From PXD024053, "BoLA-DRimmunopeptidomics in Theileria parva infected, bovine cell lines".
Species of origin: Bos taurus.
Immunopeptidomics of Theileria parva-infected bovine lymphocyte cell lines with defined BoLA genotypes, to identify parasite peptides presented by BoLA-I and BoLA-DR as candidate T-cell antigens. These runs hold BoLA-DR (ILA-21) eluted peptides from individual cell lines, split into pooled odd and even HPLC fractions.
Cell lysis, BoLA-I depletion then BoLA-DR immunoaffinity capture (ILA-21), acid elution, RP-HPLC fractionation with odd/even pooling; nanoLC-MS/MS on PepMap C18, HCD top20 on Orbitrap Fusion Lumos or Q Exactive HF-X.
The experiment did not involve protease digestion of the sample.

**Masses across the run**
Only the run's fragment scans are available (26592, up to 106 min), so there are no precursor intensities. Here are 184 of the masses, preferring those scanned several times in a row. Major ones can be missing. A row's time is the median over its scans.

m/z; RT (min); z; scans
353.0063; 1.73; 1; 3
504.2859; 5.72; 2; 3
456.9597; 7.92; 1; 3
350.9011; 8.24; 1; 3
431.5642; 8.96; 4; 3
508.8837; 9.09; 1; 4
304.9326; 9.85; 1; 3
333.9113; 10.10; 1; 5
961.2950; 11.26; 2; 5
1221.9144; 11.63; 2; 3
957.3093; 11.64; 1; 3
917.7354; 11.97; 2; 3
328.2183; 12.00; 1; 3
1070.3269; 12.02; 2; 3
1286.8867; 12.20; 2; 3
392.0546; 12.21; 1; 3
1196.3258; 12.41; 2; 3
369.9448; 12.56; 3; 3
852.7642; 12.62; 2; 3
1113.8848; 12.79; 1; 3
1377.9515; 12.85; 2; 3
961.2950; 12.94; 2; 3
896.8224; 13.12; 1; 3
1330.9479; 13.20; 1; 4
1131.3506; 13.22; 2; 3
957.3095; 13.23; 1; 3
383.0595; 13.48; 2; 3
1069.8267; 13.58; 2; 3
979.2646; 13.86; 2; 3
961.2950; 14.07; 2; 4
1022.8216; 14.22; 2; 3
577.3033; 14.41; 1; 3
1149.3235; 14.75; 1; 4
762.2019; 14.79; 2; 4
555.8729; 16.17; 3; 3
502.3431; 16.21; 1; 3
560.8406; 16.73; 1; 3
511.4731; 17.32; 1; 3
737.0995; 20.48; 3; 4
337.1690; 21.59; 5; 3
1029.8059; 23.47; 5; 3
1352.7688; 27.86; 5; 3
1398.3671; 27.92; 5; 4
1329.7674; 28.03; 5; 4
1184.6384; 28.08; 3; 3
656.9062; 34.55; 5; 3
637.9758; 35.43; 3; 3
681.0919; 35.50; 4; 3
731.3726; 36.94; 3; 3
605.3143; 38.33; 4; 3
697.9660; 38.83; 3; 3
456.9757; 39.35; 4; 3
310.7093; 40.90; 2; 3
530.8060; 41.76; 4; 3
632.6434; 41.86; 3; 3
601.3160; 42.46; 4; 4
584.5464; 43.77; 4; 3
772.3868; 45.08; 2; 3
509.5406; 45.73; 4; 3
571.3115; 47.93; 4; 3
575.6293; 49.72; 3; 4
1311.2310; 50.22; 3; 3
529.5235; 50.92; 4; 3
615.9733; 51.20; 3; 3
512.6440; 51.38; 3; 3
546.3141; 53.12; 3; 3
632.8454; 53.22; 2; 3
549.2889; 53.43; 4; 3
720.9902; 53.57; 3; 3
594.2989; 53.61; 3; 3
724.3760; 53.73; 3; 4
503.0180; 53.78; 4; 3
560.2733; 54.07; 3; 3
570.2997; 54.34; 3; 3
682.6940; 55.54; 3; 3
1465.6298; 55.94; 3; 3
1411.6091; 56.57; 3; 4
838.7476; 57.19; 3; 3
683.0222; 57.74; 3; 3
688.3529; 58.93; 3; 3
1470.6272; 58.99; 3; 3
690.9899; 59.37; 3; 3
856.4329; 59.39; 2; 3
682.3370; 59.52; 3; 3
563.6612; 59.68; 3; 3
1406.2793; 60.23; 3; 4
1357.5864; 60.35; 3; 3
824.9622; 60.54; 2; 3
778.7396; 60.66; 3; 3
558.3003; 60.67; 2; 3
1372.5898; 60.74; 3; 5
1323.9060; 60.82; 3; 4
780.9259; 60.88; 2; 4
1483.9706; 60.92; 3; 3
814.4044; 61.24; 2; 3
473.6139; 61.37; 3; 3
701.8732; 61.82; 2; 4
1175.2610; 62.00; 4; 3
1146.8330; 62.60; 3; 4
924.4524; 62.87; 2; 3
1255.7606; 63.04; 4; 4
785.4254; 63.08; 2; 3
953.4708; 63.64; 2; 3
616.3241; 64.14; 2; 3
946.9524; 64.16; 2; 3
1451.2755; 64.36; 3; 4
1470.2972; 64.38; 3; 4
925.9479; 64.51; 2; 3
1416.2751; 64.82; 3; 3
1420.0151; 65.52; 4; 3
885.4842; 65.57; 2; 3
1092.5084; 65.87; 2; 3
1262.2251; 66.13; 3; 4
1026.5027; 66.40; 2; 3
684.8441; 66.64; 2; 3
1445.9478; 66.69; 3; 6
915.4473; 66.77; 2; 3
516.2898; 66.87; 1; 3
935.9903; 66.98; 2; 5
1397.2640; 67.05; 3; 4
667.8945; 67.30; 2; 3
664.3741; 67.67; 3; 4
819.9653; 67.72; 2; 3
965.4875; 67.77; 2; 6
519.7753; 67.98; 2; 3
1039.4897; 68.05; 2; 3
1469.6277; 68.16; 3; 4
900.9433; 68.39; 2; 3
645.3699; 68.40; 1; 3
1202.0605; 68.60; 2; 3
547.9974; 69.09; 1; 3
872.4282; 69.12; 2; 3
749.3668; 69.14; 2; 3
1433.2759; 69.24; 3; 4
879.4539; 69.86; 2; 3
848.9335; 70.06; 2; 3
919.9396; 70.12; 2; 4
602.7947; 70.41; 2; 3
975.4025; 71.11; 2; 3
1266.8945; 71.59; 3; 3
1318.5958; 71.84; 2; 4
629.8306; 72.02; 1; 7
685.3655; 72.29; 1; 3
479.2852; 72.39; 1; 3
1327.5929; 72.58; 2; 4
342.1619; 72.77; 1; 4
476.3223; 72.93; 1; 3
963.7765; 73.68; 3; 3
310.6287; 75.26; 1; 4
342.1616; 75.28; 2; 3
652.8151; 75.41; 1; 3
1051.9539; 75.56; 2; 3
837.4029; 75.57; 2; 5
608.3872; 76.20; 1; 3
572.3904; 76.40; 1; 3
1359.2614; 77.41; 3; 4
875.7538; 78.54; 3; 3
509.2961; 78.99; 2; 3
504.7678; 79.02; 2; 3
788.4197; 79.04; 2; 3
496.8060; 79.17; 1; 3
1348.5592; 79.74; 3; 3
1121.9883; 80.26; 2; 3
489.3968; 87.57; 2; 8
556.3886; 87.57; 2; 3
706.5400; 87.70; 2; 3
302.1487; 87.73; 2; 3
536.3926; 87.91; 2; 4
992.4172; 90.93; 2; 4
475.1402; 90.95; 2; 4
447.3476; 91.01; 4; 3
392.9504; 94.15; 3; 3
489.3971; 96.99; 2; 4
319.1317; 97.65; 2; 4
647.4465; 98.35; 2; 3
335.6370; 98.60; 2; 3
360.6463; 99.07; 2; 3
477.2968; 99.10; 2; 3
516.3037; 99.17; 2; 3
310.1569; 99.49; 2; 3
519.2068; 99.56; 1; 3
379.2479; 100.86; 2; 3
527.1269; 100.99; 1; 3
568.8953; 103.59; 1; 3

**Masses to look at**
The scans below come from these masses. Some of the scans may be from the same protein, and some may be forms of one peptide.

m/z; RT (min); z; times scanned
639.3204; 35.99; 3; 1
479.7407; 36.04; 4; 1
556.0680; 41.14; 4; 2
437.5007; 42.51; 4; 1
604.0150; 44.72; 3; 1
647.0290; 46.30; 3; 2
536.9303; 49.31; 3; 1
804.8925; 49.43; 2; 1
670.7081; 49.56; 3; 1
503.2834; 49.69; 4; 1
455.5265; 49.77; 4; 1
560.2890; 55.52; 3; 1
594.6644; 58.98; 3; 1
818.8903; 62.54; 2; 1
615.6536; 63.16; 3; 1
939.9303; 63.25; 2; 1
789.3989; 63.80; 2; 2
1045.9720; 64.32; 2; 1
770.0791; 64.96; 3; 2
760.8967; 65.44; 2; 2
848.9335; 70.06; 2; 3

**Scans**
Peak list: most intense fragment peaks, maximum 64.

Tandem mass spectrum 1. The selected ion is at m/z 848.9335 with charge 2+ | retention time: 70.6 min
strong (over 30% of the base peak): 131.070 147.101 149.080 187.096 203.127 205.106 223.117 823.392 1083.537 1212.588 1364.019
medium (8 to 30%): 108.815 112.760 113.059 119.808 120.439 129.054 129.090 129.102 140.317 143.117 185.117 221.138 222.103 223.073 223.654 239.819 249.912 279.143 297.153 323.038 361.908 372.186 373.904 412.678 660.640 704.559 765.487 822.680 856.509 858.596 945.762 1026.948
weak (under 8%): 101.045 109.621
Candidate: unknown

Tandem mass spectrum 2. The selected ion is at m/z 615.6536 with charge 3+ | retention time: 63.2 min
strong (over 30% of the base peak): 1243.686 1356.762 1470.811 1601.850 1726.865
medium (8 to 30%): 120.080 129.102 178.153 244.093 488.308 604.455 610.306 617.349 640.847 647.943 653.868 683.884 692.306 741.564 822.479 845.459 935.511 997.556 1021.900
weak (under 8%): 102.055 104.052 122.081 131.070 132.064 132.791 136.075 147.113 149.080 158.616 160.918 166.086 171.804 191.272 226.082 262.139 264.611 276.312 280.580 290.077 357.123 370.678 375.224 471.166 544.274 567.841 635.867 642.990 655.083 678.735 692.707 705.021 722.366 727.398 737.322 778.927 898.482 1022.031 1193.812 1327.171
Candidate: ENMNIRIEDIELLDK
Estimated confidence: 99%
Source protein: Prominin-1 (E9LZ03)
Annotated peaks: 147.113 (y1), 262.139 (y2), 375.224 (y3), 488.308 (y4), 617.349 (y5), 845.459 (y7), 1243.686 (y10), 1356.762 (y11), 1470.811 (y12), 1601.850 (y13), 244.093 (b2), 129.102 (y1-H2O), 727.398 (y12-NH3 2+), 226.082 (b2-H2O), 357.123 (b3-H2O), 471.166 (b4-H2O), 370.678 (b6-H2O 2+), 102.055 (a1), 104.052 (M immonium)

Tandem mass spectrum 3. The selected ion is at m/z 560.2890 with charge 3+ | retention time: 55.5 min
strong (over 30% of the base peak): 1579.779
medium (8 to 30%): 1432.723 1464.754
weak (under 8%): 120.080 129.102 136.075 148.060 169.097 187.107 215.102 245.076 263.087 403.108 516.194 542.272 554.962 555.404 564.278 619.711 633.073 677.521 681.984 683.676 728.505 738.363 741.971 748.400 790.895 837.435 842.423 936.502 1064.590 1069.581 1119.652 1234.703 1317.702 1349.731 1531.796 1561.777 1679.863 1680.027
Candidate: VDDDGIKVVKVTFDE
Estimated confidence: 99%
Source protein: Transmembrane protein 106C (TMEM106C, Q3T144)
Annotated peaks: 148.060 (y1), 263.087 (y2), 738.363 (y6), 837.435 (y7), 936.502 (y8), 1064.590 (y9), 1234.703 (y11), 1349.731 (y12), 1464.754 (y13), 1579.779 (y14), 215.102 (b2), 842.423 (b8), 1069.581 (b10), 1531.796 (b14), 245.076 (y2-H2O), 1561.777 (y14-H2O), 187.107 (a2), 403.108 (int(DDDG)), 120.080 (F immonium)

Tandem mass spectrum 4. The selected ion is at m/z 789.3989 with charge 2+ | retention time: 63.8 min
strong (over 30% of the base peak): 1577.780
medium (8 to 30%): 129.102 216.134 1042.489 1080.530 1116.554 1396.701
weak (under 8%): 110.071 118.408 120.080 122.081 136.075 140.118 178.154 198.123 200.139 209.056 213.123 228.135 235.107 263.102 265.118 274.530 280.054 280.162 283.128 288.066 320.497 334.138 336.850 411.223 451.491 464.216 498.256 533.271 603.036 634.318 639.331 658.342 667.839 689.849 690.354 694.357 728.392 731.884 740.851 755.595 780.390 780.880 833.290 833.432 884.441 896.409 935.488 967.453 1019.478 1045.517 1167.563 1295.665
Candidate: HTIGIGDSIADSKTY
Estimated confidence: 85%
Next best: something unlisted (confidence 15%)
Source protein: DNA-directed RNA polymerase II subunit RPB1 (POLR2A, G3MZY8)
Annotated peaks: 283.128 (y2), 411.223 (y3), 498.256 (y4), 884.441 (y8), 694.357 (b7), 1080.530 (b11), 1167.563 (b12), 1295.665 (b13), 1396.701 (b14), 265.118 (y2-H2O), 639.331 (b13-H2O 2+), 689.849 (b14-H2O 2+), 690.354 (b14-NH3 2+), 780.390 (precursor-H2O 2+), 780.880 (precursor-NH3 2+), 1577.780 (precursor), 228.135 (int(GIG)), 110.071 (H immonium), 136.075 (Y immonium)

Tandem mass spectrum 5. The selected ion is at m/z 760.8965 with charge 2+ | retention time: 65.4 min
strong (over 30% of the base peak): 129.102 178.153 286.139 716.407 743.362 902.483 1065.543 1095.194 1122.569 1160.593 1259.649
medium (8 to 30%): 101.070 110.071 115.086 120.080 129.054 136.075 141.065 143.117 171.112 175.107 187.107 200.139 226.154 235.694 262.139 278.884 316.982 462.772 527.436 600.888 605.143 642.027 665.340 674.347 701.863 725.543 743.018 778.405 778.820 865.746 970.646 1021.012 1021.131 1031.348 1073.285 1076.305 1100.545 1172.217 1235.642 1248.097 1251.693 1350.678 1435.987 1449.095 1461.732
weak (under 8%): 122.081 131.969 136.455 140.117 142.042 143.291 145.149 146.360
Candidate: VADLGYWARQVSVG
Estimated confidence: 99%
Source protein: MARVEL domain-containing protein (LOC100298453, A0AAA9TP31)
Annotated peaks: 175.107 (y2), 262.139 (y3), 716.407 (y7), 902.483 (y8), 1065.543 (y9), 1122.569 (y10), 1235.642 (y11), 1350.678 (y12), 171.112 (b2), 286.139 (b3), 1259.649 (b11), 143.117 (a2), 187.107 (int(VS)), 101.070 (Q immonium), 136.075 (Y immonium)

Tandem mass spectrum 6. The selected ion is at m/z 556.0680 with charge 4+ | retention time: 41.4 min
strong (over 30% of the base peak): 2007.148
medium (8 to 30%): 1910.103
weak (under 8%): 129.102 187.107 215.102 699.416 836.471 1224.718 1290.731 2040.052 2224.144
Candidate: DVPFSGLRKGIRARDQLHR
Estimated confidence: 60%
Next best: something unlisted (confidence 40%)
Source protein: Cytochrome P450 family 26 subfamily C member 1 (CYP26C1, E1BDT5), if the peptide is right
Annotated peaks: 2007.148 (y17), 215.102 (b2), 699.416 (b13 2+), 1910.103 (b17), 187.107 (a2)

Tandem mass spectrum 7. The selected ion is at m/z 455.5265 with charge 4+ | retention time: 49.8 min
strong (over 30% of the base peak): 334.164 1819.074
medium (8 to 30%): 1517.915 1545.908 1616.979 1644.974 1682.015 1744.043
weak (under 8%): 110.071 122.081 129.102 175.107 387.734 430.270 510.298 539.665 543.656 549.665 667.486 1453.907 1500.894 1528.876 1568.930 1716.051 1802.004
Candidate: HLDRILGFRRAPLVVG
Estimated confidence: 90%
Source protein: FAM20B glycosaminoglycan xylosylkinase (FAM20B, F6RNG7)
Annotated peaks: 175.107 (y2), 1453.907 (y13), 1568.930 (y14), 1682.015 (y15), 1545.908 (b13), 1644.974 (b14), 1744.043 (b15), 1528.876 (b13-NH3), 1517.915 (a13), 1616.979 (a14), 1716.051 (a15), 1819.074 (precursor), 110.071 (H immonium)

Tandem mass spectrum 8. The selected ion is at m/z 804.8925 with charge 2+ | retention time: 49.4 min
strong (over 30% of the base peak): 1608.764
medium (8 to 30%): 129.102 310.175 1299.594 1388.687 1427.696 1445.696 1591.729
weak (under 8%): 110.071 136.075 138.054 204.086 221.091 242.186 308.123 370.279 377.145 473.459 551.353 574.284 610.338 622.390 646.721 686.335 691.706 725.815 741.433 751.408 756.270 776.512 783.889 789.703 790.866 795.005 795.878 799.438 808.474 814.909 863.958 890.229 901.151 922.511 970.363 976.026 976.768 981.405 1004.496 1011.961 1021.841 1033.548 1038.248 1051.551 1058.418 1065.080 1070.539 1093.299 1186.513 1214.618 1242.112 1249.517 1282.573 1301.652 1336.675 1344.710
Candidate: YGSSYENWAKIKY
Estimated confidence: 99%
Source protein: Glycoprotein endo-alpha-1,2-mannosidase (MANEA, A0AAA9TMB1)
Annotated peaks: 310.175 (y2), 551.353 (y4), 622.390 (y5), 808.474 (y6), 922.511 (y7), 1051.551 (y8), 1214.618 (y9), 1301.652 (y10), 1388.687 (y11), 1445.696 (y12), 221.091 (b2), 308.123 (b3), 1058.418 (b9), 1186.513 (b10), 1299.594 (b11), 1427.696 (b12), 1033.548 (y8-H2O), 686.335 (y11-NH3 2+), 377.145 (b4-H2O), 970.363 (b8-NH3), 1282.573 (b11-NH3), 795.878 (precursor-H2O 2+), 1608.764 (precursor), 370.279 (int(KIK)), 136.075 (Y immonium)

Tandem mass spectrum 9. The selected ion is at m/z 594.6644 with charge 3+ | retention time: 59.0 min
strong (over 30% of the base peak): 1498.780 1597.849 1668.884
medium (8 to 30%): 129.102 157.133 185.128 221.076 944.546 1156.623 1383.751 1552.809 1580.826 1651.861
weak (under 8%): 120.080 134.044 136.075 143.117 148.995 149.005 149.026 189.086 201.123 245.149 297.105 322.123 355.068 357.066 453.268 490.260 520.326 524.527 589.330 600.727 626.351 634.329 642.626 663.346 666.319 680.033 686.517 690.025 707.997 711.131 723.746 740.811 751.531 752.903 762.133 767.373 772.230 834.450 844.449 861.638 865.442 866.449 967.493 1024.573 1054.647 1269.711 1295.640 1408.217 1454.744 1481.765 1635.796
Candidate: LAVDNLPDLRKIEATN
Estimated confidence: 90%
Source protein: Leucine rich repeat neuronal 3 (LRRN3, F1MSM1)
Annotated peaks: 944.546 (y8), 1156.623 (y10), 1269.711 (y11), 1383.751 (y12), 1498.780 (y13), 1597.849 (y14), 1668.884 (y15), 185.128 (b2), 626.351 (b6), 1481.765 (y13-NH3), 1580.826 (y14-NH3), 1651.861 (y15-NH3), 157.133 (a2)

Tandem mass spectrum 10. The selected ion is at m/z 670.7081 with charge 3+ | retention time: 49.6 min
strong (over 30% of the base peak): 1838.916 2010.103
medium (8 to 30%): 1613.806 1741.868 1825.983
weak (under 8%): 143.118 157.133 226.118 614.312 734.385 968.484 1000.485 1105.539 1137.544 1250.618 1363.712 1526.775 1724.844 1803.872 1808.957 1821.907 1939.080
Candidate: AIGGVLRAEQQIKDNLRE
Estimated confidence: 60%
Next best: something unlisted (confidence 40%)
Source protein: Nuclear receptor coactivator 4 (NCOA4, A0A3Q1M777), if the peptide is right
Annotated peaks: 1825.983 (y16), 1939.080 (y17), 1808.957 (y16-NH3), 157.133 (a2), 2010.103 (precursor)

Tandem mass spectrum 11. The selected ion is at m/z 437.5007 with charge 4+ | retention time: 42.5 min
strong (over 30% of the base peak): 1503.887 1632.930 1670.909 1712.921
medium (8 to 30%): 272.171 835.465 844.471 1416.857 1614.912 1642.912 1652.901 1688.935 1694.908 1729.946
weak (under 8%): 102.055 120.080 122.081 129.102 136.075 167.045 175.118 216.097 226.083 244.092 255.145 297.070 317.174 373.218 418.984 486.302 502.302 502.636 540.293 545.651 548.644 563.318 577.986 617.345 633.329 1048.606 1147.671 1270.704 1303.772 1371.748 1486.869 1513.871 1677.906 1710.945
Candidate: NESLRVFRKMLTPR
Estimated confidence: 99%
Source protein: Poly(ADP-ribose) polymerase family member 9 (PARP9, F6R6Y8)
Annotated peaks: 175.118 (y1), 272.171 (y2), 373.218 (y3), 486.302 (y4), 617.345 (y5), 1048.606 (y8), 1147.671 (y9), 1303.772 (y10), 1416.857 (y11), 1503.887 (y12), 1632.930 (y13), 244.092 (b2), 255.145 (y2-NH3), 1486.869 (y12-NH3), 1614.912 (y13-H2O), 226.083 (b2-H2O), 216.097 (a2), 102.055 (E immonium), 120.080 (F immonium)

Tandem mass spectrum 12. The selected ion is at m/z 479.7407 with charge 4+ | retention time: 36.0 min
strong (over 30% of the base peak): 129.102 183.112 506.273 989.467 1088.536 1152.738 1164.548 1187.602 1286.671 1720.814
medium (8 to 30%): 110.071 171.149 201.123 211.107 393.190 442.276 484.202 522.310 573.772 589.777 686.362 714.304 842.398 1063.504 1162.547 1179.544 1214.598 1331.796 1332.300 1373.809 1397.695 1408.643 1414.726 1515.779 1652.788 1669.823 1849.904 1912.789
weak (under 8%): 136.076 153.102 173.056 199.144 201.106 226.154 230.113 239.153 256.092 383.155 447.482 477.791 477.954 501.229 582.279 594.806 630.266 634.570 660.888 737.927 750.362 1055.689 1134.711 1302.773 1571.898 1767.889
Candidate: EVGDTQVVVFKHEKEDG
Estimated confidence: 99%
Source protein: T-complex protein 1 subunit theta (CCT8, Q3ZCI9)
Annotated peaks: 714.304 (y6), 842.398 (y7), 989.467 (y8), 1088.536 (y9), 1187.602 (y10), 1286.671 (y11), 1414.726 (y12), 1515.779 (y13), 447.482 (y16 4+), 630.266 (b6), 173.056 (y2-H2O), 1397.695 (y12-NH3), 1669.823 (y15-H2O), 211.107 (b2-H2O), 383.155 (b4-H2O), 484.202 (b5-H2O), 201.123 (a2), 171.149 (int(VV-CO)), 199.144 (int(VV)), 230.113 (int(TQ)), 110.071 (H immonium)

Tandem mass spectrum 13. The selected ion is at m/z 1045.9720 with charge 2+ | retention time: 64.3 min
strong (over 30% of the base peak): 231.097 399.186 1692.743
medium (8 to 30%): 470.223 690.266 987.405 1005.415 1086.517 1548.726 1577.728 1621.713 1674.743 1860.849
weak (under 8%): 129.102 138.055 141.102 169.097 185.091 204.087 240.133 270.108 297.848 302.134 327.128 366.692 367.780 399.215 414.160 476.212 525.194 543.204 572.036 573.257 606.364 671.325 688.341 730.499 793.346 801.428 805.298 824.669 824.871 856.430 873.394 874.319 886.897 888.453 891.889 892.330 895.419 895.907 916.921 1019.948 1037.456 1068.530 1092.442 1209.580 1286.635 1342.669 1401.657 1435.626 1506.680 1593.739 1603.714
Candidate: DPGGSEFDSISKNTWAPAPD
Estimated confidence: 99%
Source protein: Protein ILRUN (ILRUN, A0AAA9RX60)
Annotated peaks: 231.097 (y2), 302.134 (y3), 399.186 (y4), 470.223 (y5), 1086.517 (y10), 1286.635 (y12), 1401.657 (y13), 1548.726 (y14), 270.108 (b3), 327.128 (b4), 414.160 (b5), 543.204 (b6), 690.266 (b7), 805.298 (b8), 892.330 (b9), 1005.415 (b10), 1092.442 (b11), 1435.626 (b14), 1621.713 (b15), 1692.743 (b16), 1860.849 (b18), 525.194 (b6-H2O), 874.319 (b9-H2O), 987.405 (b10-H2O), 1603.714 (b15-H2O), 1674.743 (b16-H2O), 886.897 (b17-NH3 2+), 185.091 (a2), 1037.456 (precursor-NH3 2+), 141.102 (int(AP-CO)), 169.097 (int(AP)), 240.133 (int(APA))

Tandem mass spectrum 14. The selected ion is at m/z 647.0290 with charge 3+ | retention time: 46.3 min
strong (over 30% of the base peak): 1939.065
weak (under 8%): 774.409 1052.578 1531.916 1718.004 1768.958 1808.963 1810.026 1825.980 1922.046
Candidate: IGGVLRAEQQIKDNLRE
Estimated confidence: 90%
Source protein: Nuclear receptor coactivator 4 (NCOA4, A0A3Q1M777)
Annotated peaks: 774.409 (y6), 1768.958 (y15), 1825.980 (y16), 1052.578 (b10), 1808.963 (y16-NH3), 1939.065 (precursor)

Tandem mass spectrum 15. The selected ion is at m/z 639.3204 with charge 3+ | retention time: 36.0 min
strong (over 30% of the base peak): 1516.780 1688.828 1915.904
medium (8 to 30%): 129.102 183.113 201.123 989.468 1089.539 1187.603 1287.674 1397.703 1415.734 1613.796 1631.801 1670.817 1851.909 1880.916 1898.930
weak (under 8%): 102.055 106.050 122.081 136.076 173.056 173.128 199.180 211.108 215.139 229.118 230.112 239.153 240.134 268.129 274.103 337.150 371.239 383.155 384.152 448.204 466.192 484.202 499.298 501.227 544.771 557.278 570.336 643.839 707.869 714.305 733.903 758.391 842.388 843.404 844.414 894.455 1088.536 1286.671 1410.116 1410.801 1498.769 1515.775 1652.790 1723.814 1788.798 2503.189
The same neutral mass as scan 12, in a different charge state and at about the same time. Recurring here: scan 12's y6, y8, y9, y10, y11 and y13.
Candidate: EVGDTQVVVFKHEKEDG
Estimated confidence: 99%
Source protein: T-complex protein 1 subunit theta (CCT8, Q3ZCI9)
Annotated peaks: 448.204 (y4), 714.305 (y6), 989.468 (y8), 1088.536 (y9), 544.771 (y9 2+), 1187.603 (y10), 1286.671 (y11), 643.839 (y11 2+), 707.869 (y12 2+), 1515.775 (y13), 758.391 (y13 2+), 844.414 (y15 2+), 229.118 (b2), 173.056 (y2-H2O), 1397.703 (y12-NH3), 211.108 (b2-H2O), 268.129 (b3-H2O), 383.155 (b4-H2O), 484.202 (b5-H2O), 102.055 (a1), 201.123 (a2), 274.103 (int(GDT))

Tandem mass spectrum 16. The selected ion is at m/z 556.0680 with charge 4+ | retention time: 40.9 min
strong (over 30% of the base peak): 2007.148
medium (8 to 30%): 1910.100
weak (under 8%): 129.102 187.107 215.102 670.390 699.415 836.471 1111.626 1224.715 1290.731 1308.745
Candidate: DVPFSGLRKGIRARDQLHR
Estimated confidence: 60%
Next best: something unlisted (confidence 40%)
Source protein: Cytochrome P450 family 26 subfamily C member 1 (CYP26C1, E1BDT5), if the peptide is right
Annotated peaks: 2007.148 (y17), 215.102 (b2), 699.415 (b13 2+), 1910.100 (b17), 1308.745 (b12-H2O), 187.107 (a2)

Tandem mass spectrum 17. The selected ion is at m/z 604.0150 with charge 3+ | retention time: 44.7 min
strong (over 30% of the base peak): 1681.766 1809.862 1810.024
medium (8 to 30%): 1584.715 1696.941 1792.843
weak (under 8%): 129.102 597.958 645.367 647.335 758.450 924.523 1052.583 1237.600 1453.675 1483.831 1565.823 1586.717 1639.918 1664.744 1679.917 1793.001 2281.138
Compared with scan 14, the neutral mass is about 129.04 Da lighter. The peaks in common include scan 14's b10. Shifted by that mass: scan 14's y6 to 645.367 (y5 here), y15 to 1639.918 (y14 here), y16 to 1696.941 (y15 here).
Candidate: IGGVLRAEQQIKDNLR
Estimated confidence: 90%
Source protein: Nuclear receptor coactivator 4 (NCOA4, A0A3Q1M777)
Annotated peaks: 645.367 (y5), 758.450 (y6), 1483.831 (y12), 1639.918 (y14), 1696.941 (y15), 924.523 (b9), 1052.583 (b10), 1679.917 (y15-NH3), 1810.024 (precursor)

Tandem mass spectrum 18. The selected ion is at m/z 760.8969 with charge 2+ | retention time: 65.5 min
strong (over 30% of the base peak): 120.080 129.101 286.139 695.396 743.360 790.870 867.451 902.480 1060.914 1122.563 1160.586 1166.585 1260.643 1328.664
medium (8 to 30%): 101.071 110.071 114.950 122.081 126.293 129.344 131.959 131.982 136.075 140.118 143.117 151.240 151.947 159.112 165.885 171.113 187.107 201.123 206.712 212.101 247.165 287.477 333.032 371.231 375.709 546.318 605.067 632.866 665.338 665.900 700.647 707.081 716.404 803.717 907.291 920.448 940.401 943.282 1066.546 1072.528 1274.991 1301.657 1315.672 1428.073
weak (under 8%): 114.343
Same precursor as scan 5 and at about the same time. The peaks in common include scan 5's b2, b3, y7, y8 and y10.
Candidate: VADLGYWARQVSVG
Estimated confidence: 90%
Source protein: MARVEL domain-containing protein (LOC100298453, A0AAA9TP31)
Annotated peaks: 716.404 (y7), 902.480 (y8), 1122.563 (y10), 171.113 (b2), 286.139 (b3), 1160.586 (b10), 1328.664 (b12-H2O), 665.338 (b12-NH3 2+), 143.117 (a2), 101.071 (Q immonium), 136.075 (Y immonium)

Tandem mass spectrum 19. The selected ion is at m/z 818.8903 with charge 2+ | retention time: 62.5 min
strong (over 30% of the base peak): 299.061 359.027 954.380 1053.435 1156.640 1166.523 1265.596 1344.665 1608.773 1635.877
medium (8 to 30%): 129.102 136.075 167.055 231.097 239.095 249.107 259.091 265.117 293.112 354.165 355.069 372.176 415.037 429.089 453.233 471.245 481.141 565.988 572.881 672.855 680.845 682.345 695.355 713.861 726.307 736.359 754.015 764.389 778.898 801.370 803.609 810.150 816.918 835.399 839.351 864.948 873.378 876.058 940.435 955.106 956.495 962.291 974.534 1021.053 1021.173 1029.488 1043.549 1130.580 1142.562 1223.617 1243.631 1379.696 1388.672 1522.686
Candidate: EEIVLVDDASERDF
Estimated confidence: 99%
Source protein: Polypeptide N-acetylgalactosaminyltransferase 1 (GALNT1, Q07537)
Annotated peaks: 839.351 (y7), 954.380 (y8), 1053.435 (y9), 1166.523 (y10), 1265.596 (y11), 259.091 (b2), 372.176 (b3), 471.245 (b4), 680.845 (y12-H2O 2+), 354.165 (b3-H2O), 453.233 (b4-H2O), 231.097 (a2)

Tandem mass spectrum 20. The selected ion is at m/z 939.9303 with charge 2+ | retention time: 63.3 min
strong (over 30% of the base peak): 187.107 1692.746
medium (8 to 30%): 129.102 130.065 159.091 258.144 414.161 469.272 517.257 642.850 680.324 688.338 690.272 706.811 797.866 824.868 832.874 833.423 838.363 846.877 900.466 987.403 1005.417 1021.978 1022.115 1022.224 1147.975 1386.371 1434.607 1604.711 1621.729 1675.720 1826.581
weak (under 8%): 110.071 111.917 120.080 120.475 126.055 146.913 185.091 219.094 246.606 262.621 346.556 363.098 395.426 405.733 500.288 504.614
Compared with scan 13, this peptide measures about 212.08 Da lighter. Recurring here: that scan's b5, b7, b10 and b16. Moved by the same mass: scan 13's y4 to 187.107 (y2 here), y5 to 258.144 (y3 here).
Candidate: DPGGSEFDSISKNTWAPA
Estimated confidence: 90%
Source protein: Protein ILRUN (ILRUN, A0AAA9RX60)
Annotated peaks: 187.107 (y2), 258.144 (y3), 414.161 (b5), 690.272 (b7), 1005.417 (b10), 1692.746 (b16), 846.877 (b16 2+), 987.403 (b10-H2O), 1675.720 (b16-NH3), 838.363 (b16-NH3 2+), 185.091 (a2), 120.080 (F immonium), 159.091 (W immonium)

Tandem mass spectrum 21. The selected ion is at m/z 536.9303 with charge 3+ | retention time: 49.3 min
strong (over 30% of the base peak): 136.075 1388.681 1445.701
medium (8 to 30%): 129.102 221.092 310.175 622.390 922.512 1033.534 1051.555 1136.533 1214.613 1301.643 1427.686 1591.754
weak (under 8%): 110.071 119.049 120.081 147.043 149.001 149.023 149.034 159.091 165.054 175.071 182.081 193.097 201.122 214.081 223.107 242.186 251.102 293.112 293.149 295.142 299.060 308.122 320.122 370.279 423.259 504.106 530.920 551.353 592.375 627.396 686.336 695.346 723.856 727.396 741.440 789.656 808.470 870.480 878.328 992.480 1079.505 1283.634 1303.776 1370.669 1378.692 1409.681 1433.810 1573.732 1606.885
The same neutral mass as scan 8, at another charge and at about the same time. Recurring here: scan 8's y5, y6, y7, y8, y9, y10, y11 and y12.
Candidate: YGSSYENWAKIKY
Estimated confidence: 99%
Source protein: Glycoprotein endo-alpha-1,2-mannosidase (MANEA, A0AAA9TMB1)
Annotated peaks: 182.081 (y1), 310.175 (y2), 423.259 (y3), 551.353 (y4), 622.390 (y5), 808.470 (y6), 922.512 (y7), 1051.555 (y8), 1214.613 (y9), 1301.643 (y10), 1388.681 (y11), 1445.701 (y12), 221.092 (b2), 308.122 (b3), 1427.686 (b12), 293.149 (y2-NH3), 1033.534 (y8-H2O), 1283.634 (y10-H2O), 1370.669 (y11-H2O), 686.336 (y11-NH3 2+), 1409.681 (b12-H2O), 193.097 (a2), 530.920 (precursor-H2O 3+), 175.071 (int(SS)), 223.107 (int(SY-CO)), 242.186 (int(KI)), 251.102 (int(SY)), 293.112 (int(YE)), 370.279 (int(KIK)), 136.075 (Y immonium), 159.091 (W immonium)

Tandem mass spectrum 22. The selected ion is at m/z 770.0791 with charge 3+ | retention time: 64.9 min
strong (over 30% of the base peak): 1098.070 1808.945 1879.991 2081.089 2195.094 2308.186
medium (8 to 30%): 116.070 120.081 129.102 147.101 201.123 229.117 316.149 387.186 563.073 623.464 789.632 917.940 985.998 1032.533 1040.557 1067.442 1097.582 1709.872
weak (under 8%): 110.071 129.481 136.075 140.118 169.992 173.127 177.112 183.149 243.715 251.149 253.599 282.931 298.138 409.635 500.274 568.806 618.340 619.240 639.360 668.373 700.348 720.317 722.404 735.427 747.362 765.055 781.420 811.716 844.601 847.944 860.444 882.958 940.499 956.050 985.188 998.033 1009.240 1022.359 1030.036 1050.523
Candidate: IDSLAVDNLPDLRKIEATNNP
Estimated confidence: 90%
Source protein: Leucine rich repeat neuronal 3 (LRRN3, F1MSM1)
Annotated peaks: 116.070 (y1), 1709.872 (y15), 1808.945 (y16), 1879.991 (y17), 940.499 (y17 2+), 1040.557 (y19 2+), 2195.094 (y20), 1098.070 (y20 2+), 229.117 (b2), 316.149 (b3), 500.274 (b5), 298.138 (b3-H2O), 201.123 (a2), 387.186 (int(DSLA))

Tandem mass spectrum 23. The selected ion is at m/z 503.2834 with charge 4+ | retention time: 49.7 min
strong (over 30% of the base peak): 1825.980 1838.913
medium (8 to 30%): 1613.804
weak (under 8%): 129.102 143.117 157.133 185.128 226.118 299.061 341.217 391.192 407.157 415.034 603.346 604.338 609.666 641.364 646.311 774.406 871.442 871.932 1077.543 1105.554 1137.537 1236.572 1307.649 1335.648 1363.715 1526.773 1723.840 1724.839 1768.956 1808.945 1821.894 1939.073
Compared with scan 14, this peptide measures about 71.04 Da heavier. Shared peaks include scan 14's y6, y15 and y16.
Candidate: AIGGVLRAEQQIKDNLRE
Estimated confidence: 90%
Source protein: Nuclear receptor coactivator 4 (NCOA4, A0A3Q1M777)
Annotated peaks: 646.311 (y5), 774.406 (y6), 1768.956 (y15), 1825.980 (y16), 1939.073 (y17), 185.128 (b2), 1808.945 (y16-NH3), 157.133 (a2)

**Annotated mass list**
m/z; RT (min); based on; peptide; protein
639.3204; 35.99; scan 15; EVGDTQVVVFKHEKEDG; CCT8
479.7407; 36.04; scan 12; EVGDTQVVVFKHEKEDG; CCT8
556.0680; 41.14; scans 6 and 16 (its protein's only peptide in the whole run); DVPFSGLRKGIRARDQLHR (uncertain); CYP26C1, if the peptide is right (rests on one peptide)
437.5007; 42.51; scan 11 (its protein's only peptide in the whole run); NESLRVFRKMLTPR; PARP9 (rests on one peptide)
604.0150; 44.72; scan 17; IGGVLRAEQQIKDNLR; NCOA4
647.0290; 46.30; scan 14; IGGVLRAEQQIKDNLRE; NCOA4
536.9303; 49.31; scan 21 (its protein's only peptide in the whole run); YGSSYENWAKIKY; MANEA (rests on one peptide)
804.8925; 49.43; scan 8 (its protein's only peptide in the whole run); YGSSYENWAKIKY; MANEA (rests on one peptide)
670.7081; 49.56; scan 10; AIGGVLRAEQQIKDNLRE (uncertain); NCOA4, if the peptide is right
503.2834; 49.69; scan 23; AIGGVLRAEQQIKDNLRE; NCOA4
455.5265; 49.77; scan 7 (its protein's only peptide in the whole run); HLDRILGFRRAPLVVG; FAM20B (rests on one peptide)
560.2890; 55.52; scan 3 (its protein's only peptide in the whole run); VDDDGIKVVKVTFDE; TMEM106C (rests on one peptide)
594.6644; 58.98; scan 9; LAVDNLPDLRKIEATN; LRRN3
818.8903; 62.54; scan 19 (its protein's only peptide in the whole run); EEIVLVDDASERDF; GALNT1 (rests on one peptide)
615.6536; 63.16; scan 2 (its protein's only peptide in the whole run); ENMNIRIEDIELLDK; Prominin-1 (E9LZ03) (rests on one peptide)
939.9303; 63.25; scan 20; DPGGSEFDSISKNTWAPA; ILRUN
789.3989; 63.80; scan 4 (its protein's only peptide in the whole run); HTIGIGDSIADSKTY; POLR2A (rests on one peptide)
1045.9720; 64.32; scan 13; DPGGSEFDSISKNTWAPAPD; ILRUN
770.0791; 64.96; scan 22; IDSLAVDNLPDLRKIEATNNP; LRRN3
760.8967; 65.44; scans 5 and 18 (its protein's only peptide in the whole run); VADLGYWARQVSVG; MARVEL domain-containing protein (A0AAA9TP31) (rests on one peptide)
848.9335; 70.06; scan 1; unassigned; -

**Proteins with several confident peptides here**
- Scans 9 and 22: 2 peptides of Leucine rich repeat neuronal 3 (LRRN3, F1MSM1). These scans cover residues 300-320 of its 708 residues.
- Scans 13 and 20: 2 peptides of Protein ILRUN (ILRUN, A0AAA9RX60). These scans cover residues 274-293 of its 336 residues.
- Scans 14, 17 and 23: 3 peptides of Nuclear receptor coactivator 4 (NCOA4, A0A3Q1M777). These scans cover residues 30-47 of its 627 residues. Scan 10 may belong here too.